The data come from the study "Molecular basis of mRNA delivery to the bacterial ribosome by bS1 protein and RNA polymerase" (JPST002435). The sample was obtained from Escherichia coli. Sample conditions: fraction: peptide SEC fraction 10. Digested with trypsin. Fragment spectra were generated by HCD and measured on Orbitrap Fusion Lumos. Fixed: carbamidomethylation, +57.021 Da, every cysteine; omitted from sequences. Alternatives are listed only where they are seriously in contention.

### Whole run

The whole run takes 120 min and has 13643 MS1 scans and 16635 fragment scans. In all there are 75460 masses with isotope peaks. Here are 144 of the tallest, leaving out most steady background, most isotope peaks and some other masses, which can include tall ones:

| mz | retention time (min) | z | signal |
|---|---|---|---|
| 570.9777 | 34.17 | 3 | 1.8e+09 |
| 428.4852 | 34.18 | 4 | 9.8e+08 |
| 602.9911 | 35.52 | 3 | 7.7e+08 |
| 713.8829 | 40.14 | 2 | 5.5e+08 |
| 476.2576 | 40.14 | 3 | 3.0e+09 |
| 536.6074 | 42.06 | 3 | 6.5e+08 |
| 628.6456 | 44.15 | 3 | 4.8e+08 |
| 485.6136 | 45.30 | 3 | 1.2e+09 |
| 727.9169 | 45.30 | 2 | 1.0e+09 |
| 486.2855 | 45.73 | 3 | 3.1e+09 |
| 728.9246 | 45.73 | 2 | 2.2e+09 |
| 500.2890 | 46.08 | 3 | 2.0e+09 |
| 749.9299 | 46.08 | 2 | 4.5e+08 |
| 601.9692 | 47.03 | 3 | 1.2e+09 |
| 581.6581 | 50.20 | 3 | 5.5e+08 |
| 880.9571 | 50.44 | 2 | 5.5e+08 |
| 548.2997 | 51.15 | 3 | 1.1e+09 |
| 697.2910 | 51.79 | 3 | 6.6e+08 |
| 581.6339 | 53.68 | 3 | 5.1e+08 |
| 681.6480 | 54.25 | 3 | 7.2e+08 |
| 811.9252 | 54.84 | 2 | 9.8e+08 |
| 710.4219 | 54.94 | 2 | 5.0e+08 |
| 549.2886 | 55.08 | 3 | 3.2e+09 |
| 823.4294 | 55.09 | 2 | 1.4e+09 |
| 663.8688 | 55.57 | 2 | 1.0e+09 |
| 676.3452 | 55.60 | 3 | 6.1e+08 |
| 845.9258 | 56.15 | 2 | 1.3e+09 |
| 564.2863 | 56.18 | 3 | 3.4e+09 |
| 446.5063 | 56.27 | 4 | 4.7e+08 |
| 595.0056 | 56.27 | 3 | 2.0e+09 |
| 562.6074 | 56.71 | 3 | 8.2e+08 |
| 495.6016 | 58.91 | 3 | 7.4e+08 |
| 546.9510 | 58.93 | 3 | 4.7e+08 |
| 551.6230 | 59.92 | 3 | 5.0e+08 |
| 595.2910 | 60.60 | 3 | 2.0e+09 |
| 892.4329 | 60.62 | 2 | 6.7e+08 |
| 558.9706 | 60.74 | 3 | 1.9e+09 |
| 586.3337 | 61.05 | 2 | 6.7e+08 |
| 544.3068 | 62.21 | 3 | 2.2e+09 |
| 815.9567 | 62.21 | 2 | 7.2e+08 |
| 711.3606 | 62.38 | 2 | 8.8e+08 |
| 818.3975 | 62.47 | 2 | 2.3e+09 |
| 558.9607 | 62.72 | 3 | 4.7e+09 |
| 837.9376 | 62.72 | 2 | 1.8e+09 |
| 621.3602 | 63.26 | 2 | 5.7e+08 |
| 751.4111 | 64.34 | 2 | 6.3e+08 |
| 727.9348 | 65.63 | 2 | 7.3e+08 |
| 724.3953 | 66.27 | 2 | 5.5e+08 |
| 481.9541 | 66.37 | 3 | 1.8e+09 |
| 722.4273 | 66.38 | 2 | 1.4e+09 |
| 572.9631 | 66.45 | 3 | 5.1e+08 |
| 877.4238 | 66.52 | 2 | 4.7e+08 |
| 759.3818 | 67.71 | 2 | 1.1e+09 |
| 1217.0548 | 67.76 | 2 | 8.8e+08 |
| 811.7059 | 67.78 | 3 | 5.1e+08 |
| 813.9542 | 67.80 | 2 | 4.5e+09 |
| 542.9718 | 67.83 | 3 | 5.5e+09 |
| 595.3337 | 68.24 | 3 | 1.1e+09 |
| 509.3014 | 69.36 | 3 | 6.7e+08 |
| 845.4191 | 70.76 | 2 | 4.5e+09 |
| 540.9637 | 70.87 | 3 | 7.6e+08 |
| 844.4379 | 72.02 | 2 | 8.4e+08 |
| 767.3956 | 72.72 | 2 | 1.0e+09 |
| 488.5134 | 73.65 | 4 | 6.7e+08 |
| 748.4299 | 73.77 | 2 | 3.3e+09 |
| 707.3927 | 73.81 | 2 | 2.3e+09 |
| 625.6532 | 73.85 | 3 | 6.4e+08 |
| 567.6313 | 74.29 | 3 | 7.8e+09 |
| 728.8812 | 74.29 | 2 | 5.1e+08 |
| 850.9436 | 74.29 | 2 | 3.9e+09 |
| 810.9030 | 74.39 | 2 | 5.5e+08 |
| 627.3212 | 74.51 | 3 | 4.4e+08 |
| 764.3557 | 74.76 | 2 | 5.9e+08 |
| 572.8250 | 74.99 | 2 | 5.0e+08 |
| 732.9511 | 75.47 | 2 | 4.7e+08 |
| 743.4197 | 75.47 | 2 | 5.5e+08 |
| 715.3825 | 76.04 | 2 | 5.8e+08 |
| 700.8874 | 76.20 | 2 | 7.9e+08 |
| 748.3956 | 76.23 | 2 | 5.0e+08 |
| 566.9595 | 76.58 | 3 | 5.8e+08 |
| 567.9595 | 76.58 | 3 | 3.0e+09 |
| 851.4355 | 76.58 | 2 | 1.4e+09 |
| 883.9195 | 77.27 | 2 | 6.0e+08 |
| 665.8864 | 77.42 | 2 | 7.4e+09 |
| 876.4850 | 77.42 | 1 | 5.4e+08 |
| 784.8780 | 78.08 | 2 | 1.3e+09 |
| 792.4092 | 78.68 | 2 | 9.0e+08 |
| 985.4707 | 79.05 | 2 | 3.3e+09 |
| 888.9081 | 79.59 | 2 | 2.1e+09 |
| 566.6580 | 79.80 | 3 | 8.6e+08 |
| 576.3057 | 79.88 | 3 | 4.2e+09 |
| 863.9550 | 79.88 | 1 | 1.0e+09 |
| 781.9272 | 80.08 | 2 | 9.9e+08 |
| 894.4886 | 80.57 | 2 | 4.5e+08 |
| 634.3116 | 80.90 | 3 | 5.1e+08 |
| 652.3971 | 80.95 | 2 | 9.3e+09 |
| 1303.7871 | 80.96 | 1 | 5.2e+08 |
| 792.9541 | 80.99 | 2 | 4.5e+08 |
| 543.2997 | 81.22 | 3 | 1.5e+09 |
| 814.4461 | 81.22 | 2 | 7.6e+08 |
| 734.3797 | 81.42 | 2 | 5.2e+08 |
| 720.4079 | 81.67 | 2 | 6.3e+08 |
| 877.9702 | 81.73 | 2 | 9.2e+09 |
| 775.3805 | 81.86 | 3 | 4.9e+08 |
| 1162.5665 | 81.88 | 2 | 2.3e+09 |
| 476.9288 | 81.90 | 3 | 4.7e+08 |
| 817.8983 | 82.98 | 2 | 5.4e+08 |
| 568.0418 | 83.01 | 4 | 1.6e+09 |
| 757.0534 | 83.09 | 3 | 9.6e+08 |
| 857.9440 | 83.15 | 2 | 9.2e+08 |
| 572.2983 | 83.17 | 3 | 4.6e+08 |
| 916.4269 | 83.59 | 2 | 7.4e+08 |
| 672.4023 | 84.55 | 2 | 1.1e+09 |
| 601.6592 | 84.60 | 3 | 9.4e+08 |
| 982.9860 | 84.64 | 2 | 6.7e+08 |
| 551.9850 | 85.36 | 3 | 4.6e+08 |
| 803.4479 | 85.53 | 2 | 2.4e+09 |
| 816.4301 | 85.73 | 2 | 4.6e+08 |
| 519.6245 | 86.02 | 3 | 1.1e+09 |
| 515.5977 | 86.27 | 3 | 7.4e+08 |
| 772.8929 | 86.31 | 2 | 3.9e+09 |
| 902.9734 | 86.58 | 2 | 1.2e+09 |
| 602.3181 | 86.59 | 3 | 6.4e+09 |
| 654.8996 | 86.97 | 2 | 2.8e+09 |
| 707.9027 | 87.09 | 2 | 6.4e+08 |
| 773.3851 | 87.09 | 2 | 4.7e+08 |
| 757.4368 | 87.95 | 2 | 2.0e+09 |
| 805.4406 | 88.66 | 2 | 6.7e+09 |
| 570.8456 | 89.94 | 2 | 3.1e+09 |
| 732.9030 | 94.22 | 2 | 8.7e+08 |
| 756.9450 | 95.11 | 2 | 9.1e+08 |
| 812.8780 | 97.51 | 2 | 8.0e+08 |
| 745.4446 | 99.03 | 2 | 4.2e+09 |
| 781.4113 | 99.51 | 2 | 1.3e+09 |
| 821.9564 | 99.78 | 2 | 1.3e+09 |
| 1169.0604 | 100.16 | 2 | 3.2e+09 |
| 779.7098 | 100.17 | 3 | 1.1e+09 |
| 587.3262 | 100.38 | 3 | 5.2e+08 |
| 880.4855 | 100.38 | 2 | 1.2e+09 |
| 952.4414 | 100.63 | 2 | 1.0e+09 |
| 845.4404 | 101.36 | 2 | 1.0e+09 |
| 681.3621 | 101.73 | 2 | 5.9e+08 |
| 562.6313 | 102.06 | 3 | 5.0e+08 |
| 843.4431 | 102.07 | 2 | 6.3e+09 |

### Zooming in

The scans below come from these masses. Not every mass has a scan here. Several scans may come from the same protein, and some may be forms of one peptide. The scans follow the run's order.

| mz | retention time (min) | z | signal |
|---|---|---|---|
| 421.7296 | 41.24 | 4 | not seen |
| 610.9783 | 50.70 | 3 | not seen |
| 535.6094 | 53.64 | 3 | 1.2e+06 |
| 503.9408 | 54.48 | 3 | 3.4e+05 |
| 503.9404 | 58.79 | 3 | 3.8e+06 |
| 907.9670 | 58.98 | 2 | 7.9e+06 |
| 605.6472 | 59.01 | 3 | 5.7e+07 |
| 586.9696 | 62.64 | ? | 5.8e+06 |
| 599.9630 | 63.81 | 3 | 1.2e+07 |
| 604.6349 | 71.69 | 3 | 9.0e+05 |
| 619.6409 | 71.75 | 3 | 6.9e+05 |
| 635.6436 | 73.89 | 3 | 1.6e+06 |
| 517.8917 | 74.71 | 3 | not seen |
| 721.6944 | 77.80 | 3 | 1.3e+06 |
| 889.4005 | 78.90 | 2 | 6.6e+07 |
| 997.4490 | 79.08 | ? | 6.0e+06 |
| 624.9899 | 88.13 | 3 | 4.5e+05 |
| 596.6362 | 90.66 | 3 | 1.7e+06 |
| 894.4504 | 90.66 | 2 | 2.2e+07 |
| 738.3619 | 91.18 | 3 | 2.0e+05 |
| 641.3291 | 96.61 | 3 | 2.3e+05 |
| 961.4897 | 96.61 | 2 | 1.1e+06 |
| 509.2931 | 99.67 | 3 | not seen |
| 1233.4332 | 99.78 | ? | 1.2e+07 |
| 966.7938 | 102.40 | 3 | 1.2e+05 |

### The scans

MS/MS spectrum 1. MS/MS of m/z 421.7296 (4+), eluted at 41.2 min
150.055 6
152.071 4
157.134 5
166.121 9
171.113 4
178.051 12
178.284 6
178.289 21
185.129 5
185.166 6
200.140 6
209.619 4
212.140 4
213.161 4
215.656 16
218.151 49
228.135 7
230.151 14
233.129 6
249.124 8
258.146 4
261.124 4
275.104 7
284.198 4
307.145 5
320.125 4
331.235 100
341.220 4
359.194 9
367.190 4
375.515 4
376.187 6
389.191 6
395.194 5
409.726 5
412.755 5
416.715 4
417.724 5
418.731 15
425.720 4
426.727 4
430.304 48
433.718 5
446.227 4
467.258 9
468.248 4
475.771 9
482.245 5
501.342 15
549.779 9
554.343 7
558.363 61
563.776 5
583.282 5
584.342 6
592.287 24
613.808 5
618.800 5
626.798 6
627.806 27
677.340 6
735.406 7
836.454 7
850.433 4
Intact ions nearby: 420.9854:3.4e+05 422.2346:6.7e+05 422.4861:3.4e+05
First choice: TKESYKEPYGAVLAK
Match probability: 75%
Not ruled out: none found
Peak annotations: 157.13 is int. LA-CO | 166.12 is y3(2+) | 171.11 is int. AV | 185.13 is int. LA | 185.17 is int. VL-CO | 200.14 is y2-H2O | 212.14 is b2-H2O | 213.16 is int. VL | 215.66 is y4(2+) | 218.15 is y2 | 228.14 is int. GAV | 230.15 is b2 | 233.13 is int. PY-CO | 258.15 is int. KE | 261.12 is int. PY | 284.20 is int. AVL | 331.24 is y3 | 341.22 is int. GAVL | 359.19 is b3 | 376.19 is b9(3+) | 395.19 is b10(3+) | 430.30 is y4 | 433.72 is b7(2+) | 446.23 is b4 | 482.25 is b8(2+) | 501.34 is y5 | 558.36 is y6 | 563.78 is b9(2+) | 583.28 is b10-H2O(2+) | 592.29 is b10(2+) | 618.80 is b11-H2O(2+) | 627.81 is b11(2+) | 677.34 is b12(2+)

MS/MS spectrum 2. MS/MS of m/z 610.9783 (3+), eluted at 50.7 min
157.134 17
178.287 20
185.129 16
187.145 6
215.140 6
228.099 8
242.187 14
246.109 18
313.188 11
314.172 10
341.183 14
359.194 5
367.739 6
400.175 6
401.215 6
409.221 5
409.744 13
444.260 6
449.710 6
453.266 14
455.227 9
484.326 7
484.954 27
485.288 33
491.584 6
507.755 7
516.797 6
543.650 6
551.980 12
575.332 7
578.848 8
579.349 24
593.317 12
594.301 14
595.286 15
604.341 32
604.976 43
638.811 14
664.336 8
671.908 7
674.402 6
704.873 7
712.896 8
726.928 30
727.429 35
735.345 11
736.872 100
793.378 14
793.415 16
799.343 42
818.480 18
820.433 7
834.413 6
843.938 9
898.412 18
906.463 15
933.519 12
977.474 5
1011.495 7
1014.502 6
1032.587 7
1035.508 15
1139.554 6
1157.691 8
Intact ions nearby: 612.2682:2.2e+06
First choice: SGTLPVHQIVGM[+15.9949]GEAYR
Match probability: 99%
Not ruled out: none found
Peak annotations: 187.15 is int. TL-CO | 215.14 is int. TL | 228.10 is b3-H2O | 246.11 is b3 | 341.18 is b4-H2O | 359.19 is b4 | 400.18 is y7(2+) | 409.22 is y3 | 449.71 is y8(2+) | 516.80 is b10(2+) | 575.33 is int. PVHQI | 595.29 is y5 | 604.98 is precursor-H2O(3+) | 638.81 is y11(2+) | 674.40 is int. PVHQIV | 704.87 is y13-CH4SO(2+) | 735.35 is y7-CH4SO | 736.87 is y13(2+) | 793.42 is y14(2+) | 799.34 is y7 | 820.43 is b8 | 834.41 is y8-CH4SO | 843.94 is y15(2+) | 898.41 is y8 | 933.52 is b9 | 1011.50 is y9 | 1032.59 is b10 | 1139.55 is y10

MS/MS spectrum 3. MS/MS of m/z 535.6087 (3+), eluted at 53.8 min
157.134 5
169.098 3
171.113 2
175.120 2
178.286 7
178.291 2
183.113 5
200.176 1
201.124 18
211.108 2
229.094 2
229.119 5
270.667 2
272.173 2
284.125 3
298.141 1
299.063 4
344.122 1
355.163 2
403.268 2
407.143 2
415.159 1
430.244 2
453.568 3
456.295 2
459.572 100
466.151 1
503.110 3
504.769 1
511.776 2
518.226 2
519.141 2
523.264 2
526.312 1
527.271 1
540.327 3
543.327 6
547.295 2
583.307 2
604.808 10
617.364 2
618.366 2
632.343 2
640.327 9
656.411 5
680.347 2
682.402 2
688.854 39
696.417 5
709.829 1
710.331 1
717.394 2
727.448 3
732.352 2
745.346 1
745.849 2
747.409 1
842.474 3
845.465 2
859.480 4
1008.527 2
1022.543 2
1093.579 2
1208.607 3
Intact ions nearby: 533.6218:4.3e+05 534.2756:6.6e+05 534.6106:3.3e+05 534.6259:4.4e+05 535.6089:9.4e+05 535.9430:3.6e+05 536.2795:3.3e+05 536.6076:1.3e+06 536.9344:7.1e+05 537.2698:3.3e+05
First choice: EVPADAYYGVHTLR[+14.0157]
Match probability: 70%
Not ruled out: none found
Peak annotations: 201.12 is a2 | 211.11 is b2-H2O | 229.12 is b2 | 270.67 is y4(2+) | 284.13 is int. PAD | 355.16 is int. PADA | 403.27 is y3 | 430.24 is y7(2+) | 459.57 is y12(3+) | 511.78 is y8(2+) | 518.23 is int. PADAY | 540.33 is y4 | 547.30 is y9(2+) | 604.81 is y10(2+) | 640.33 is y11(2+) | 680.35 is y12-NH3(2+) | 688.85 is y12(2+) | 696.42 is y6 | 859.48 is y7 | 1022.54 is y8 | 1093.58 is y9 | 1208.61 is y10

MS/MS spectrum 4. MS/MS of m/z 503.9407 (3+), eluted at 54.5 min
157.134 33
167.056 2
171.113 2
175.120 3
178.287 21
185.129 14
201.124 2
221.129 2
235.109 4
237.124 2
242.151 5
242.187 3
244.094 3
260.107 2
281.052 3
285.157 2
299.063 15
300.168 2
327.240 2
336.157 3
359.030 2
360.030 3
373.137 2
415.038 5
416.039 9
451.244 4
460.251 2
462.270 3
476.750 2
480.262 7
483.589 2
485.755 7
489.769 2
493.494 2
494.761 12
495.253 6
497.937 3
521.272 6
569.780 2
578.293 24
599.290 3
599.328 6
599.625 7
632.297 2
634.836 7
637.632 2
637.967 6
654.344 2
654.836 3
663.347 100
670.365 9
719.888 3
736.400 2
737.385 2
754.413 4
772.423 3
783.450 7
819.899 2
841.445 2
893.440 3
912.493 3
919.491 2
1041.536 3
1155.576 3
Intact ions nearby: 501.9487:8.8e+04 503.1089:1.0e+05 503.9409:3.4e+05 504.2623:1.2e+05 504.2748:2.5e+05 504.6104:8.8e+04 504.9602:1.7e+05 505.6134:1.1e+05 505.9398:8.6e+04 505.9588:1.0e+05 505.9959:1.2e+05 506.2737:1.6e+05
First choice: no peptide assigned

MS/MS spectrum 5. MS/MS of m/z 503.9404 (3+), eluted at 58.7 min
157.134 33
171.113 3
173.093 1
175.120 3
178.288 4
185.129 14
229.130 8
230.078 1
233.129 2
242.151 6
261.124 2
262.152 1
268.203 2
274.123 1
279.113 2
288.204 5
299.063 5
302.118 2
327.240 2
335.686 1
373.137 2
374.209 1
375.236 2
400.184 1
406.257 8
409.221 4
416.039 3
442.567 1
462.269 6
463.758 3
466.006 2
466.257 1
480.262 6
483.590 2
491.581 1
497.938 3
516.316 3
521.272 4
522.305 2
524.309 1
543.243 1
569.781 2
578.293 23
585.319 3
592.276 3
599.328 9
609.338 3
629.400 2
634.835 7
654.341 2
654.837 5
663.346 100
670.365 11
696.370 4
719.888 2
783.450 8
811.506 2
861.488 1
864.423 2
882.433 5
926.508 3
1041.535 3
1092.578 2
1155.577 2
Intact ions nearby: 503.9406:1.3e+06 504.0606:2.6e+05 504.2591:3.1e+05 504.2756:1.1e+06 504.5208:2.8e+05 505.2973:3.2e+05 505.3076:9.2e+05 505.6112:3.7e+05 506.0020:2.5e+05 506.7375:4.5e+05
First choice: ALGLNDE[+14.0157]LAHSSIR
Match probability: 90%
Not ruled out: none found
Peak annotations: 157.13 is a2 | 171.11 is int. LG | 175.12 is y1 | 185.13 is b2 | 230.08 is int. ND | 242.15 is b3 | 288.20 is y2 | 335.69 is y6(2+) | 373.14 is int. NDE[+14.0157] | 375.24 is y3 | 400.18 is int. GLND | 409.22 is int. LAHS | 442.57 is y12(3+) | 462.27 is y4 | 463.76 is y8(2+) | 480.26 is y13(3+) | 497.94 is precursor-H2O(3+) | 521.27 is y9(2+) | 569.78 is y10-NH3(2+) | 578.29 is y10(2+) | 599.33 is y5 | 634.84 is y11(2+) | 654.34 is y12-H2O(2+) | 654.84 is y12-NH3(2+) | 663.35 is y12(2+) | 670.37 is y6 | 719.89 is y13(2+) | 783.45 is y7 | 926.51 is y8 | 1041.54 is y9 | 1155.58 is y10

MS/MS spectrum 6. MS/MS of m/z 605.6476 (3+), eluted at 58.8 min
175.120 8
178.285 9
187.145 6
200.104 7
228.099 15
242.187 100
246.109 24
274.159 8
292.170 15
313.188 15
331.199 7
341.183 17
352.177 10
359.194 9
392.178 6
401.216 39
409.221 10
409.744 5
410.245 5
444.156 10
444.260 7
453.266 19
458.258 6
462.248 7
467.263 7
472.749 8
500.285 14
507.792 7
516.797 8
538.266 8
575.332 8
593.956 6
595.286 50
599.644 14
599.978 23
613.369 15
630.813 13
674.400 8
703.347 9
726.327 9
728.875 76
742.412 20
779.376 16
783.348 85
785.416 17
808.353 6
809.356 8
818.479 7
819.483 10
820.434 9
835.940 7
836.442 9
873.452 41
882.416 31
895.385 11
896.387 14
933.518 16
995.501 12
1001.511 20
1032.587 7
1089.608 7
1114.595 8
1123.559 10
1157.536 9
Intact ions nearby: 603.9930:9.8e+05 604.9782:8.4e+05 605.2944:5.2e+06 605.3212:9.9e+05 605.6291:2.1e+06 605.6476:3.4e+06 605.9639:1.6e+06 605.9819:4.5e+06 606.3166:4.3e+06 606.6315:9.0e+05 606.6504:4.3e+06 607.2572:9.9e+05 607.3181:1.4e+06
Against scan 2, this peptide measures about 15.99 Da lighter. The peaks in common include that scan's b3, b4, b8, b9, b10, b10(2+), y3 and y5. Shifted by that mass, divided by the ion's charge: that scan's y7 to 783.35, y7(2+) to 392.18, y8 to 882.42, y9 to 995.50, y10 to 1123.56.
First choice: SGTLPVHQIVGMGEAYR
Match probability: 99%
Not ruled out: none found
Peak annotations: 175.12 is y1 | 228.10 is b3-H2O | 246.11 is b3 | 331.20 is a4 | 341.18 is b4-H2O | 359.19 is b4 | 392.18 is y7(2+) | 409.22 is y3 | 458.26 is b9-H2O(2+) | 462.25 is int. PVHQ | 467.26 is b9(2+) | 507.79 is b10-H2O(2+) | 516.80 is b10(2+) | 538.27 is y4 | 575.33 is int. PVHQI | 595.29 is y5 | 599.64 is precursor-H2O(3+) | 599.98 is precursor-H2O(3+) M+1 | 630.81 is y11(2+) | 674.40 is int. PVHQIV | 726.33 is y6 | 728.88 is y13(2+) | 783.35 is y7 | 785.42 is y14(2+) | 820.43 is b8 | 835.94 is y15(2+) | 836.44 is y15(2+) M+1 | 882.42 is y8 | 933.52 is b9 | 995.50 is y9 | 1032.59 is b10 | 1089.61 is b11 | 1123.56 is y10

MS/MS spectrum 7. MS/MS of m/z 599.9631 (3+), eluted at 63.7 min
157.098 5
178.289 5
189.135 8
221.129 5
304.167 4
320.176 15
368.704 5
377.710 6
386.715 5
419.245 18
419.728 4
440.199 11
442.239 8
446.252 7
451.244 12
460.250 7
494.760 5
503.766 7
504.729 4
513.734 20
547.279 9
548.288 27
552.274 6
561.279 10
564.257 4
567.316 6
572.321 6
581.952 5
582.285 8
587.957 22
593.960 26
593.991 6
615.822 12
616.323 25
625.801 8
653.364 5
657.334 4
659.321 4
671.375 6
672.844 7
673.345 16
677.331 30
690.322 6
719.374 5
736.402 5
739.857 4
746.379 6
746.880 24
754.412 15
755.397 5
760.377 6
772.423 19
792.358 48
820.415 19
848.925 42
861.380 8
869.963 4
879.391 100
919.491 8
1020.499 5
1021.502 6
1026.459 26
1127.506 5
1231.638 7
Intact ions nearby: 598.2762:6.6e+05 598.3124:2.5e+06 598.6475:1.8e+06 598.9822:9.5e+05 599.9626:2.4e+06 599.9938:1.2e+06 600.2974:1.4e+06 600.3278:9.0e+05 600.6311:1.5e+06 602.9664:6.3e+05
First choice: QKVDLSTFSDEEVMR[+14.0157]
Match probability: 90%
Not ruled out: none found
Peak annotations: 189.14 is y1 | 320.18 is y2 | 377.71 is b7-H2O(2+) | 386.72 is b7(2+) | 419.25 is y3 | 440.20 is y7(2+) | 451.24 is b8-H2O(2+) | 460.25 is b8(2+) | 494.76 is b9-H2O(2+) | 503.77 is b9(2+) | 504.73 is y8-H2O(2+) | 513.73 is y8(2+) | 548.29 is y4 | 552.27 is b10-H2O(2+) | 561.28 is b10(2+) | 564.26 is y9(2+) | 567.32 is b5-NH3 | 593.96 is precursor-H2O(3+) | 625.80 is b11(2+) | 653.36 is b6-H2O | 659.32 is y5-H2O | 671.38 is b6 | 677.33 is y5 | 690.32 is b12(2+) | 739.86 is b13(2+) | 754.41 is b7-H2O | 755.40 is b7-NH3 | 772.42 is b7 | 792.36 is y6 | 861.38 is y7-H2O | 879.39 is y7 | 919.49 is b8 | 1026.46 is y8 | 1127.51 is y9

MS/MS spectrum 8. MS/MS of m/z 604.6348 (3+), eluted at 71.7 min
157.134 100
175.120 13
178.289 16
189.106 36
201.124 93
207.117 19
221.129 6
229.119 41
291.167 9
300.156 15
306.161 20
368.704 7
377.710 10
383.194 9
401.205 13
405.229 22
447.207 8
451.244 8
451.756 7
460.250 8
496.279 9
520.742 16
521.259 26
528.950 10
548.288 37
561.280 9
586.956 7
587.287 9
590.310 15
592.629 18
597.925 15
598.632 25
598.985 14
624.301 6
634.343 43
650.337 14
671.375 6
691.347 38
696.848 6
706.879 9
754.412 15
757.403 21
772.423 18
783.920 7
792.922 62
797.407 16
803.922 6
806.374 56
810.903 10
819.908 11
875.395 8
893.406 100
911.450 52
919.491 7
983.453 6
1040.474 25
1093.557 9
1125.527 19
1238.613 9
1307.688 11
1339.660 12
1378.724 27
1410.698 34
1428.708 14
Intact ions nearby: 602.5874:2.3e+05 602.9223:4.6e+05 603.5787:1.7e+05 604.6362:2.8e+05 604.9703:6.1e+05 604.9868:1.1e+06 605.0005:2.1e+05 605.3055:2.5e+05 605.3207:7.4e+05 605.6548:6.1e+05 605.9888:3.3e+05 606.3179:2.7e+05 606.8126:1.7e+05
Against scan 7, the neutral mass is about 14.02 Da heavier. The peaks in common include that scan's b6, b7, b8, b8(2+), b10(2+) and y4. Moved by the same mass, divided by the ion's charge: that scan's y5 to 691.35, y6 to 806.37, y7 to 893.41, y7(2+) to 447.21, y8 to 1040.47.
First choice: QKVDLSTFSDE[+14.0157]E[+14.0157]VMR
Match probability: 90%
Not ruled out: none found
Peak annotations: 175.12 is y1 | 306.16 is y2 | 377.71 is b7-H2O(2+) | 405.23 is y3 | 447.21 is y7(2+) | 451.24 is b8-H2O(2+) | 460.25 is b8(2+) | 520.74 is y8(2+) | 548.29 is y4 | 561.28 is b10(2+) | 598.63 is precursor-H2O(3+) | 624.30 is b11-NH3(2+) | 671.38 is b6 | 691.35 is y5 | 754.41 is b7-H2O | 772.42 is b7 | 806.37 is y6 | 875.40 is y7-H2O | 893.41 is y7 | 919.49 is b8 | 1040.47 is y8

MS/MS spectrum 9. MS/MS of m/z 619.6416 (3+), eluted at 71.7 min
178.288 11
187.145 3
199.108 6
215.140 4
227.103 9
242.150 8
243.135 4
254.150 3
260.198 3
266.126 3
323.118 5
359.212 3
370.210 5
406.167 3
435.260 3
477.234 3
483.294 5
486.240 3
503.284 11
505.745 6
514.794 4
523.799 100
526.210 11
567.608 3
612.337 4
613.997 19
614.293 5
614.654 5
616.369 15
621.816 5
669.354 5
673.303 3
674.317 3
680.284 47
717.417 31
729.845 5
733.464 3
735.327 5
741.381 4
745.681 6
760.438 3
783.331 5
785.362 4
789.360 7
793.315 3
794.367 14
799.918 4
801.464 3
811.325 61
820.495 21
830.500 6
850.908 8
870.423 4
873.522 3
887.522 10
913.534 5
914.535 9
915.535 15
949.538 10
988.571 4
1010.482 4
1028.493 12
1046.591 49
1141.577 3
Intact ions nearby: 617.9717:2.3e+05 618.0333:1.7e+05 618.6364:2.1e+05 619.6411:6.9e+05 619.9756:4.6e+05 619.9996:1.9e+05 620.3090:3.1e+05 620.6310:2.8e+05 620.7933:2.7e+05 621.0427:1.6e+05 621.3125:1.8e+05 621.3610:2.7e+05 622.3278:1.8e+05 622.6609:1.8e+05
First choice: HQMEPGMPESFNVLLK
Match probability: 99%
Not ruled out: none found
Peak annotations: 187.15 is y3(2+) | 199.11 is int. EP-CO | 227.10 is int. EP | 260.20 is y2 | 266.13 is b2 | 406.17 is b7(2+) | 514.79 is y9-H2O(2+) | 523.80 is y9(2+) | 526.21 is b4 | 674.32 is int. PESFNV | 680.28 is b6 | 733.46 is y6 | 783.33 is a7 | 793.32 is b7-H2O | 811.33 is b7 | 820.50 is y7 | 949.54 is y8 | 1046.59 is y9

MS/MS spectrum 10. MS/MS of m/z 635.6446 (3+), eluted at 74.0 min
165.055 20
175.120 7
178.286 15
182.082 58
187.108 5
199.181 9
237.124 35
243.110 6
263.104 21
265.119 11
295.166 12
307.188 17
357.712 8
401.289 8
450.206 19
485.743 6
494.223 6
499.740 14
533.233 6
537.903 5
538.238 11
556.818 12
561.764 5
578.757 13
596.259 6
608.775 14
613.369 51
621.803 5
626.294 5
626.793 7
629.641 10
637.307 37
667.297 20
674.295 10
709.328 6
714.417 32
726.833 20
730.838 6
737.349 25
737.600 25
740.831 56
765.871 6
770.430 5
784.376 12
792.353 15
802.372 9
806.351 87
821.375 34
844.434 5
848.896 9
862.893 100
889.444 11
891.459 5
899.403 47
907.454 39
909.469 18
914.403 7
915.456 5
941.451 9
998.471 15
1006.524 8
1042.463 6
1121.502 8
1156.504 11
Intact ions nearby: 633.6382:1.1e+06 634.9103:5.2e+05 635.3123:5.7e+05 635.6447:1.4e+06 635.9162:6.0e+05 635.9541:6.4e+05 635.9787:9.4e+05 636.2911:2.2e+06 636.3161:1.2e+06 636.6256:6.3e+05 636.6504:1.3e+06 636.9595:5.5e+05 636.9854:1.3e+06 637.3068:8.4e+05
First choice: THNQGVFDEYTPDILR
Match probability: 75%
Not ruled out: none found
Peak annotations: 175.12 is y1 | 307.19 is y5(2+) | 357.71 is y6(2+) | 401.29 is y3 | 450.21 is b8(2+) | 538.24 is b5 | 596.26 is b10(2+) | 613.37 is y5 | 626.29 is y10-NH3(2+) | 626.79 is y10-NH3(2+) M+1 | 629.64 is precursor-H2O(3+) | 637.31 is b6 | 714.42 is y6 | 784.38 is b7 | 899.40 is b8 | 1006.52 is y8

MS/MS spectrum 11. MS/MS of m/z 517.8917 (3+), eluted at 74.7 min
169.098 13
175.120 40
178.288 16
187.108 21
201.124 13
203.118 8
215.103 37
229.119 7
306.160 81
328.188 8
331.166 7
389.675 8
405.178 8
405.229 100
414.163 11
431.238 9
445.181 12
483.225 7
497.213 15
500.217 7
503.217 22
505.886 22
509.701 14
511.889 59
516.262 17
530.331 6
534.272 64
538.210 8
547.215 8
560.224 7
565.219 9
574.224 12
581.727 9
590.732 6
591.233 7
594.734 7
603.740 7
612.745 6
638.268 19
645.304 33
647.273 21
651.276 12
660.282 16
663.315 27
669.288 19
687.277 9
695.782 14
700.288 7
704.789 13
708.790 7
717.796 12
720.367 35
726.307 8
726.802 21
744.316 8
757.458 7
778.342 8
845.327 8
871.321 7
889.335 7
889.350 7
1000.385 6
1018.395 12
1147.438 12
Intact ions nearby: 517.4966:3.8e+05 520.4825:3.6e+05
First choice: no reliable match

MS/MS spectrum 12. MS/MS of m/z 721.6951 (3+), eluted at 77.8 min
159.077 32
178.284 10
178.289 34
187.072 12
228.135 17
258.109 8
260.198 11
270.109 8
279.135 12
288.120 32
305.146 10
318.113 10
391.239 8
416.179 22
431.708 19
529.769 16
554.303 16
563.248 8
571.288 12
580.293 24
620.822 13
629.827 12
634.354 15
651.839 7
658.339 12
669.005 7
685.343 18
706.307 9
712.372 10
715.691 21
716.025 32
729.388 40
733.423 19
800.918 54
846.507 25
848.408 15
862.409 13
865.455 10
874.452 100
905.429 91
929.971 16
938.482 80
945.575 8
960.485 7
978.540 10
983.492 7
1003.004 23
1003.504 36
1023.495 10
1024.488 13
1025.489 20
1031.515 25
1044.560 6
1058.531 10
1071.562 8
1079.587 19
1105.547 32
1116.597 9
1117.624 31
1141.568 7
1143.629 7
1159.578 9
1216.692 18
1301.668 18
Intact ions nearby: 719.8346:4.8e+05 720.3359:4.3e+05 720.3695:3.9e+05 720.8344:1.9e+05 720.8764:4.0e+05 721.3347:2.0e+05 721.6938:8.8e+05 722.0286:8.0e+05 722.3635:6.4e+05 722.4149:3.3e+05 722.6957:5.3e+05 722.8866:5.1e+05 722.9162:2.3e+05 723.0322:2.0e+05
First choice: TGEQFE[+14.0157]RPVTVGYMYMLK
Match probability: 85%
Not ruled out: none found
Peak annotations: 159.08 is b2 | 187.07 is int. GE | 258.11 is int. EQ | 260.20 is y2 | 270.11 is b3-H2O | 288.12 is b3 | 391.24 is y3 | 416.18 is b4 | 431.71 is b7(2+) | 529.77 is b9(2+) | 554.30 is y4 | 563.25 is b5 | 571.29 is b10-H2O(2+) | 580.29 is b10(2+) | 620.82 is b11-H2O(2+) | 629.83 is b11(2+) | 658.34 is b12(2+) | 669.01 is y16(3+) | 685.34 is y5 | 706.31 is b6 | 715.69 is precursor-H2O(3+) | 716.03 is precursor-NH3(3+) | 729.39 is y12(2+) | 800.92 is y13(2+) | 848.41 is y6 | 862.41 is b7 | 865.46 is y14-H2O(2+) | 874.45 is y14(2+) | 905.43 is y7 | 929.97 is y15-NH3(2+) | 938.48 is y15(2+) | 1003.00 is y16(2+) | 1003.50 is y16(2+) M+1 | 1031.52 is y17(2+) | 1058.53 is b9 | 1105.55 is y9 | 1141.57 is b10-H2O | 1159.58 is b10 | 1301.67 is y11

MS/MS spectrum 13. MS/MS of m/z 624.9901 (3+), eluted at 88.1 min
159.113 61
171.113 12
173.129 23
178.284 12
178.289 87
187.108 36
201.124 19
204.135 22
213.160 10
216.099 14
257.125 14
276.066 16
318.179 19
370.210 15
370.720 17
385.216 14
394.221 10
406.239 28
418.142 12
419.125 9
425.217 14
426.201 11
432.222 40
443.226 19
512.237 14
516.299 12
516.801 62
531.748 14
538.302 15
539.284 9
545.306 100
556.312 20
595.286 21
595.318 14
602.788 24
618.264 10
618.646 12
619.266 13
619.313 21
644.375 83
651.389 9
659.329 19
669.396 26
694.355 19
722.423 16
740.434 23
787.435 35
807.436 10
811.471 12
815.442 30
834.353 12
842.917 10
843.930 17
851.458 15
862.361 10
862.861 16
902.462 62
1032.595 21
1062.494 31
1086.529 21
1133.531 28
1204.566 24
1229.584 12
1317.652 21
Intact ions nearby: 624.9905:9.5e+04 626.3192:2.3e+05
First choice: SVANAIIAACDE[+14.0157]VLNNGK
Match probability: 90%
Not ruled out: none found
Peak annotations: 159.11 is a2 | 171.11 is int. VA | 187.11 is b2 | 204.14 is y2 | 213.16 is int. VL | 257.13 is int. ANA | 276.07 is int. CD | 318.18 is y3 | 370.21 is int. ANAI | 385.22 is y7-H2O(2+) | 394.22 is y7(2+) | 418.14 is int. AACD | 419.13 is int. CDE[+14.0157] | 425.22 is b5-H2O | 426.20 is b5-NH3 | 432.22 is y4 | 443.23 is b5 | 531.75 is y9(2+) | 538.30 is b6-H2O | 539.28 is b6-NH3 | 545.31 is y5 | 556.31 is b6 | 602.79 is y11(2+) | 619.31 is precursor-NH3(3+) | 644.38 is y6 | 651.39 is b7-H2O | 659.33 is y12(2+) | 669.40 is b7 | 722.42 is b8-H2O | 740.43 is b8 | 787.44 is y7 | 811.47 is b9 | 843.93 is y16(2+) | 902.46 is y8 | 1062.49 is y9 | 1086.53 is b11 | 1133.53 is y10 | 1204.57 is y11 | 1229.58 is b12 | 1317.65 is y12

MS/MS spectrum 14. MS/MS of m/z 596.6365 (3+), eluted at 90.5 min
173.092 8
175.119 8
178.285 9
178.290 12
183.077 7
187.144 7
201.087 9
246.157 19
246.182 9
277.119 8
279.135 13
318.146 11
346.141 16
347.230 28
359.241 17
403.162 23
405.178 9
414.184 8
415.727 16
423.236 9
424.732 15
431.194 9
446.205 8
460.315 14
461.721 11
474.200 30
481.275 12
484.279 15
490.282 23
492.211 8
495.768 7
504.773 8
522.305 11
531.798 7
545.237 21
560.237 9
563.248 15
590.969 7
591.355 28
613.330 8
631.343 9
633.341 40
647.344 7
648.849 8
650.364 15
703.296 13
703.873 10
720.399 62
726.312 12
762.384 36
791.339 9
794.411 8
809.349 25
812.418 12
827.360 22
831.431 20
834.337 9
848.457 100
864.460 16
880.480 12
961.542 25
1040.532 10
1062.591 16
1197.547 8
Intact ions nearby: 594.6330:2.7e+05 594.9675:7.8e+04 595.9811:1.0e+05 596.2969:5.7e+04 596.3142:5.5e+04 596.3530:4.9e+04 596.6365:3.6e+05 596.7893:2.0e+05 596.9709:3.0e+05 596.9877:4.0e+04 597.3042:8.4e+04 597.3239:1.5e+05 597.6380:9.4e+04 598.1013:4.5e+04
First choice: EAYGAAYTLQEMLTVK
Match probability: 99%
Not ruled out: none found
Peak annotations: 173.09 is a2 | 183.08 is b2-H2O | 201.09 is b2 | 246.18 is y2 | 346.14 is b3-H2O | 347.23 is y3 | 403.16 is b4-H2O | 415.73 is y7-H2O(2+) | 424.73 is y7(2+) | 460.32 is y4 | 474.20 is b5-H2O | 481.28 is y8(2+) | 492.21 is b5 | 531.80 is y9(2+) | 545.24 is b6-H2O | 563.25 is b6 | 591.36 is y5 | 613.33 is y10(2+) | 648.85 is y11(2+) | 703.87 is y13-H2O(2+) | 720.40 is y6 | 726.31 is b7 | 794.41 is y14(2+) | 809.35 is b8-H2O | 827.36 is b8 | 831.43 is y7-NH3 | 848.46 is y7 | 961.54 is y8 | 1062.59 is y9 | 1197.55 is b11

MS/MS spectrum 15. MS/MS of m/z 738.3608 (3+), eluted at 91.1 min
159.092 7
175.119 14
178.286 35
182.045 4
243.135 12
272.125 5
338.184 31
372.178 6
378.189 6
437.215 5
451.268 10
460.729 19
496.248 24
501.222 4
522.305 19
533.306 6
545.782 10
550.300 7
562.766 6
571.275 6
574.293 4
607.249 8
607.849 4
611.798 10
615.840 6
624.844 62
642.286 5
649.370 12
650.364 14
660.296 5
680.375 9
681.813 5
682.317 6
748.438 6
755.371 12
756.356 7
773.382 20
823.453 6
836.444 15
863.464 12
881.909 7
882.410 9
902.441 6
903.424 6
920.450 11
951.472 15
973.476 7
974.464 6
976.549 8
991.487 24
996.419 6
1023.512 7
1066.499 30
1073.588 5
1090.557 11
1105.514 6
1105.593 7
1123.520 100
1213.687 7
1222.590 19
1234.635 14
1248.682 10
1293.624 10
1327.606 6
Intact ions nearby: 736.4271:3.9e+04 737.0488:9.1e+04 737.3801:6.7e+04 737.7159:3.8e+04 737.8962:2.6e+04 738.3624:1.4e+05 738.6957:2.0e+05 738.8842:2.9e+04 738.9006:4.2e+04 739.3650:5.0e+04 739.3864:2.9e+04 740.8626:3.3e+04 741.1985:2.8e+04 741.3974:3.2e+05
First choice: QNSQTTLFAVGDDWQAIYR
Match probability: 99%
Not ruled out: none found
Peak annotations: 159.09 is Imm-W | 175.12 is y1 | 272.13 is int. VGD | 338.18 is y2 | 451.27 is y3 | 522.31 is y4 | 611.80 is y10(2+) | 642.29 is b6-H2O | 650.36 is y5 | 660.30 is b6 | 755.37 is b7-H2O | 756.36 is b7-NH3 | 773.38 is b7 | 836.44 is y6 | 902.44 is b8-H2O | 903.42 is b8-NH3 | 920.45 is b8 | 951.47 is y7 | 973.48 is b9-H2O | 974.46 is b9-NH3 | 991.49 is b9 | 1066.50 is y8 | 1090.56 is b10 | 1105.51 is y9-H2O | 1123.52 is y9 | 1222.59 is y10 | 1293.62 is y11

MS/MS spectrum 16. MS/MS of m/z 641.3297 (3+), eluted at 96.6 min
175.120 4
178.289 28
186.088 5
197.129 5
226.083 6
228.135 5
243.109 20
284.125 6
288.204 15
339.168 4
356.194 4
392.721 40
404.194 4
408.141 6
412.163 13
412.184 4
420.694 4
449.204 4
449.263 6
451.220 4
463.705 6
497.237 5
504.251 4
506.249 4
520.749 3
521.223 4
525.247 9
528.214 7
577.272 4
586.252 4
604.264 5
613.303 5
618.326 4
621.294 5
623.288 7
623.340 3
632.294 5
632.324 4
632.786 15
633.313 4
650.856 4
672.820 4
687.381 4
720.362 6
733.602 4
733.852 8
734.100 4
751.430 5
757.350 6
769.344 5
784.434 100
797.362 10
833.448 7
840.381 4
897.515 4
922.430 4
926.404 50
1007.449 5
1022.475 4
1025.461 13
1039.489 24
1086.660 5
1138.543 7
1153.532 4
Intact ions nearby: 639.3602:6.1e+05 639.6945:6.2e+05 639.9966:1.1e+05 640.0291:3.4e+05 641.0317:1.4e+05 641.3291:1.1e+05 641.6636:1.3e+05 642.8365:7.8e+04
First choice: EDYLTFAGQLPGNLDIR
Match probability: 99%
Not ruled out: none found
Peak annotations: 175.12 is y1 | 288.20 is y2 | 392.72 is y7(2+) | 404.19 is int. FAGQ | 408.14 is b3 | 449.26 is y8(2+) | 497.24 is int. PGNLD | 521.22 is b4 | 604.26 is b5-H2O | 650.86 is y12(2+) | 687.38 is y6 | 769.34 is b6 | 784.43 is y7 | 840.38 is b7 | 897.52 is y8 | 1007.45 is b9-H2O | 1025.46 is b9 | 1138.54 is b10

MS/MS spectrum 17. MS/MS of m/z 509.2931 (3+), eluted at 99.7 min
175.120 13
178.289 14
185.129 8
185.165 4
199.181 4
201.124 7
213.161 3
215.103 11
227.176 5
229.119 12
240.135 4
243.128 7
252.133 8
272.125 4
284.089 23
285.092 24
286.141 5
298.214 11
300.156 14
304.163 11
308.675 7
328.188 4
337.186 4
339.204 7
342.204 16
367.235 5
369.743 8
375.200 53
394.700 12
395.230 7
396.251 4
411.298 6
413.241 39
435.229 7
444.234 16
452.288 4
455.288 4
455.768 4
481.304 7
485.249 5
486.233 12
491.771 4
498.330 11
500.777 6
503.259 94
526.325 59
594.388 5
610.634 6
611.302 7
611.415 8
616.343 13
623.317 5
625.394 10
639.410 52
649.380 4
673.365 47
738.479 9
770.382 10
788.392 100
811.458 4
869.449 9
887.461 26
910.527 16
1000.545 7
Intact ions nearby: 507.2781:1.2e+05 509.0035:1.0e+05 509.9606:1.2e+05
First choice: LDLALLVDGLQAER
Match probability: 99%
Not ruled out: none found
Peak annotations: 175.12 is y1 | 185.13 is int. LA | 185.17 is int. LV-CO | 199.18 is int. LL-CO | 201.12 is a2 | 213.16 is int. LV | 215.10 is int. VD | 227.18 is int. LL | 229.12 is b2 | 243.13 is y4-H2O(2+) | 252.13 is y4(2+) | 272.13 is int. VDG | 286.14 is int. DGL | 298.21 is int. LAL | 300.16 is int. DLA | 304.16 is y2 | 308.68 is y5(2+) | 328.19 is int. LVD | 337.19 is y6(2+) | 342.20 is b3 | 375.20 is y3 | 394.70 is y7(2+) | 395.23 is b4-H2O | 411.30 is int. LALL | 413.24 is b4 | 435.23 is y8-H2O(2+) | 444.23 is y8(2+) | 485.25 is y4-H2O | 486.23 is y4-NH3 | 491.77 is y9-H2O(2+) | 498.33 is a5 | 500.78 is y9(2+) | 503.26 is y4 | 526.33 is b5 | 611.42 is a6 | 616.34 is y5 | 639.41 is b6 | 649.38 is y12(2+) | 673.37 is y6 | 738.48 is b7 | 770.38 is y7-H2O | 788.39 is y7 | 869.45 is y8-H2O | 887.46 is y8 | 910.53 is b9 | 1000.55 is y9

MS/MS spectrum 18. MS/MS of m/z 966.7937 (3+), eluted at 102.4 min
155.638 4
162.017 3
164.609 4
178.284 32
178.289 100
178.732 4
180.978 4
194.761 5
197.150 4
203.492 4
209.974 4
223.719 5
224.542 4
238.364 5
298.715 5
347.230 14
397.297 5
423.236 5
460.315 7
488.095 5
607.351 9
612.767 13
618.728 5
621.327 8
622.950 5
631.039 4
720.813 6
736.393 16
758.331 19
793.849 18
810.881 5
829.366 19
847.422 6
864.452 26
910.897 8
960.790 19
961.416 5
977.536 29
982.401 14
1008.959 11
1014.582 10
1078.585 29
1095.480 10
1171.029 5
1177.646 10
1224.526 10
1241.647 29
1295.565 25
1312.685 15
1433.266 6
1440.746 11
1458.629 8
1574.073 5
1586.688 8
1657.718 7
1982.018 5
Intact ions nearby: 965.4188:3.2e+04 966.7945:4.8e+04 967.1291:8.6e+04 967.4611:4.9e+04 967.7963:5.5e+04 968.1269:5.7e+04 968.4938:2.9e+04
First choice: FGEMEVW[+31.9898]ALEAYGAAYTLQEM[+15.9949]LTVK
Match probability: 65%
Not ruled out: FGEM[+31.9898]EVWALEAYGAAYTLQEM[+15.9949]LTVK [20%]
The site of the modification is ambiguous.
Peak annotations for the first candidate: 347.23 is y3 | 460.32 is y4 | 607.35 is y5 | 621.33 is y10(2+) | 736.39 is y6 | 847.42 is y7-NH3 | 864.45 is y7 | 960.79 is precursor-H2O(3+) | 977.54 is y8 | 982.40 is b8 | 1014.58 is y9-CH4SO | 1078.59 is y9 | 1095.48 is b9 | 1177.65 is y10-CH4SO | 1224.53 is b10 | 1241.65 is y10 | 1295.57 is b11 | 1312.69 is y11 | 1440.75 is y13 | 1458.63 is b12 | 1586.69 is b14 | 1657.72 is b15

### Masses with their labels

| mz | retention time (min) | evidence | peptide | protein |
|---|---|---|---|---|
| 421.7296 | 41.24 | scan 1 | TKESYKEPYGAVLAK (uncertain) | - |
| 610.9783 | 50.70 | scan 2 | SGTLPVHQIVGM[+15.9949]GEAYR | iscS |
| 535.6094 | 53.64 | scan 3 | EVPADAYYGVHTLR[+14.0157] (uncertain) | aspA, if the peptide is right |
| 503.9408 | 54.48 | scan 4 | unknown | - |
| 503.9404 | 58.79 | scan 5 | ALGLNDE[+14.0157]LAHSSIR | iscS |
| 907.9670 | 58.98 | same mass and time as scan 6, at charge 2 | SGTLPVHQIVGMGEAYR | iscS |
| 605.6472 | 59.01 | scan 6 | SGTLPVHQIVGMGEAYR | iscS |
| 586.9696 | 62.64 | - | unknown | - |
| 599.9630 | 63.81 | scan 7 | QKVDLSTFSDEEVMR[+14.0157] | rpoB |
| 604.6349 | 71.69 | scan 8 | QKVDLSTFSDE[+14.0157]E[+14.0157]VMR | rpoB |
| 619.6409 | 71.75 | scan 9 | HQMEPGMPESFNVLLK | rpoB |
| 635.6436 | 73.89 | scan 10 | THNQGVFDEYTPDILR (uncertain) | - |
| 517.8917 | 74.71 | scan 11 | unknown | - |
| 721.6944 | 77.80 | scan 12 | TGEQFE[+14.0157]RPVTVGYMYMLK | rpoB |
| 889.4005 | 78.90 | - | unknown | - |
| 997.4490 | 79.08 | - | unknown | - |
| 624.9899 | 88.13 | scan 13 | SVANAIIAACDE[+14.0157]VLNNGK | aspA |
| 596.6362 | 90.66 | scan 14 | EAYGAAYTLQEMLTVK | rpoB |
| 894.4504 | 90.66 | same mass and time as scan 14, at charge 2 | EAYGAAYTLQEMLTVK | rpoB |
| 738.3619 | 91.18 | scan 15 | QNSQTTLFAVGDDWQAIYR | helD |
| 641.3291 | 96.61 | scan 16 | EDYLTFAGQLPGNLDIR | cysN |
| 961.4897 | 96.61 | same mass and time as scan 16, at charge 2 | EDYLTFAGQLPGNLDIR | cysN |
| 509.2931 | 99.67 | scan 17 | LDLALLVDGLQAER | cysN |
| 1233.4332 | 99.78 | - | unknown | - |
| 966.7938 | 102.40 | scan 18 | FGEMEVW[+31.9898]ALEAYGAAYTLQEM[+15.9949]LTVK (site uncertain) | rpoB |

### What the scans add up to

- Scans 2, 5 and 6: 2 peptides of Cysteine desulfurase IscS (iscS, P0A6B9). These scans cover residues 241-257 and 341-354 of its 404 residues.
- Scans 7, 8, 9, 12, 14 and 18: 5 peptides of DNA-directed RNA polymerase subunit beta (rpoB, P0A8V4). These scans cover residues 1157-1171, 1217-1234, 1270-1294 and 1313-1328 of its 1342 residues.
- Scans 16 and 17: 2 peptides of Sulfate adenylyltransferase subunit 1 (cysN, Q8X7X7). These scans cover residues 76-89 and 185-201 of its 475 residues.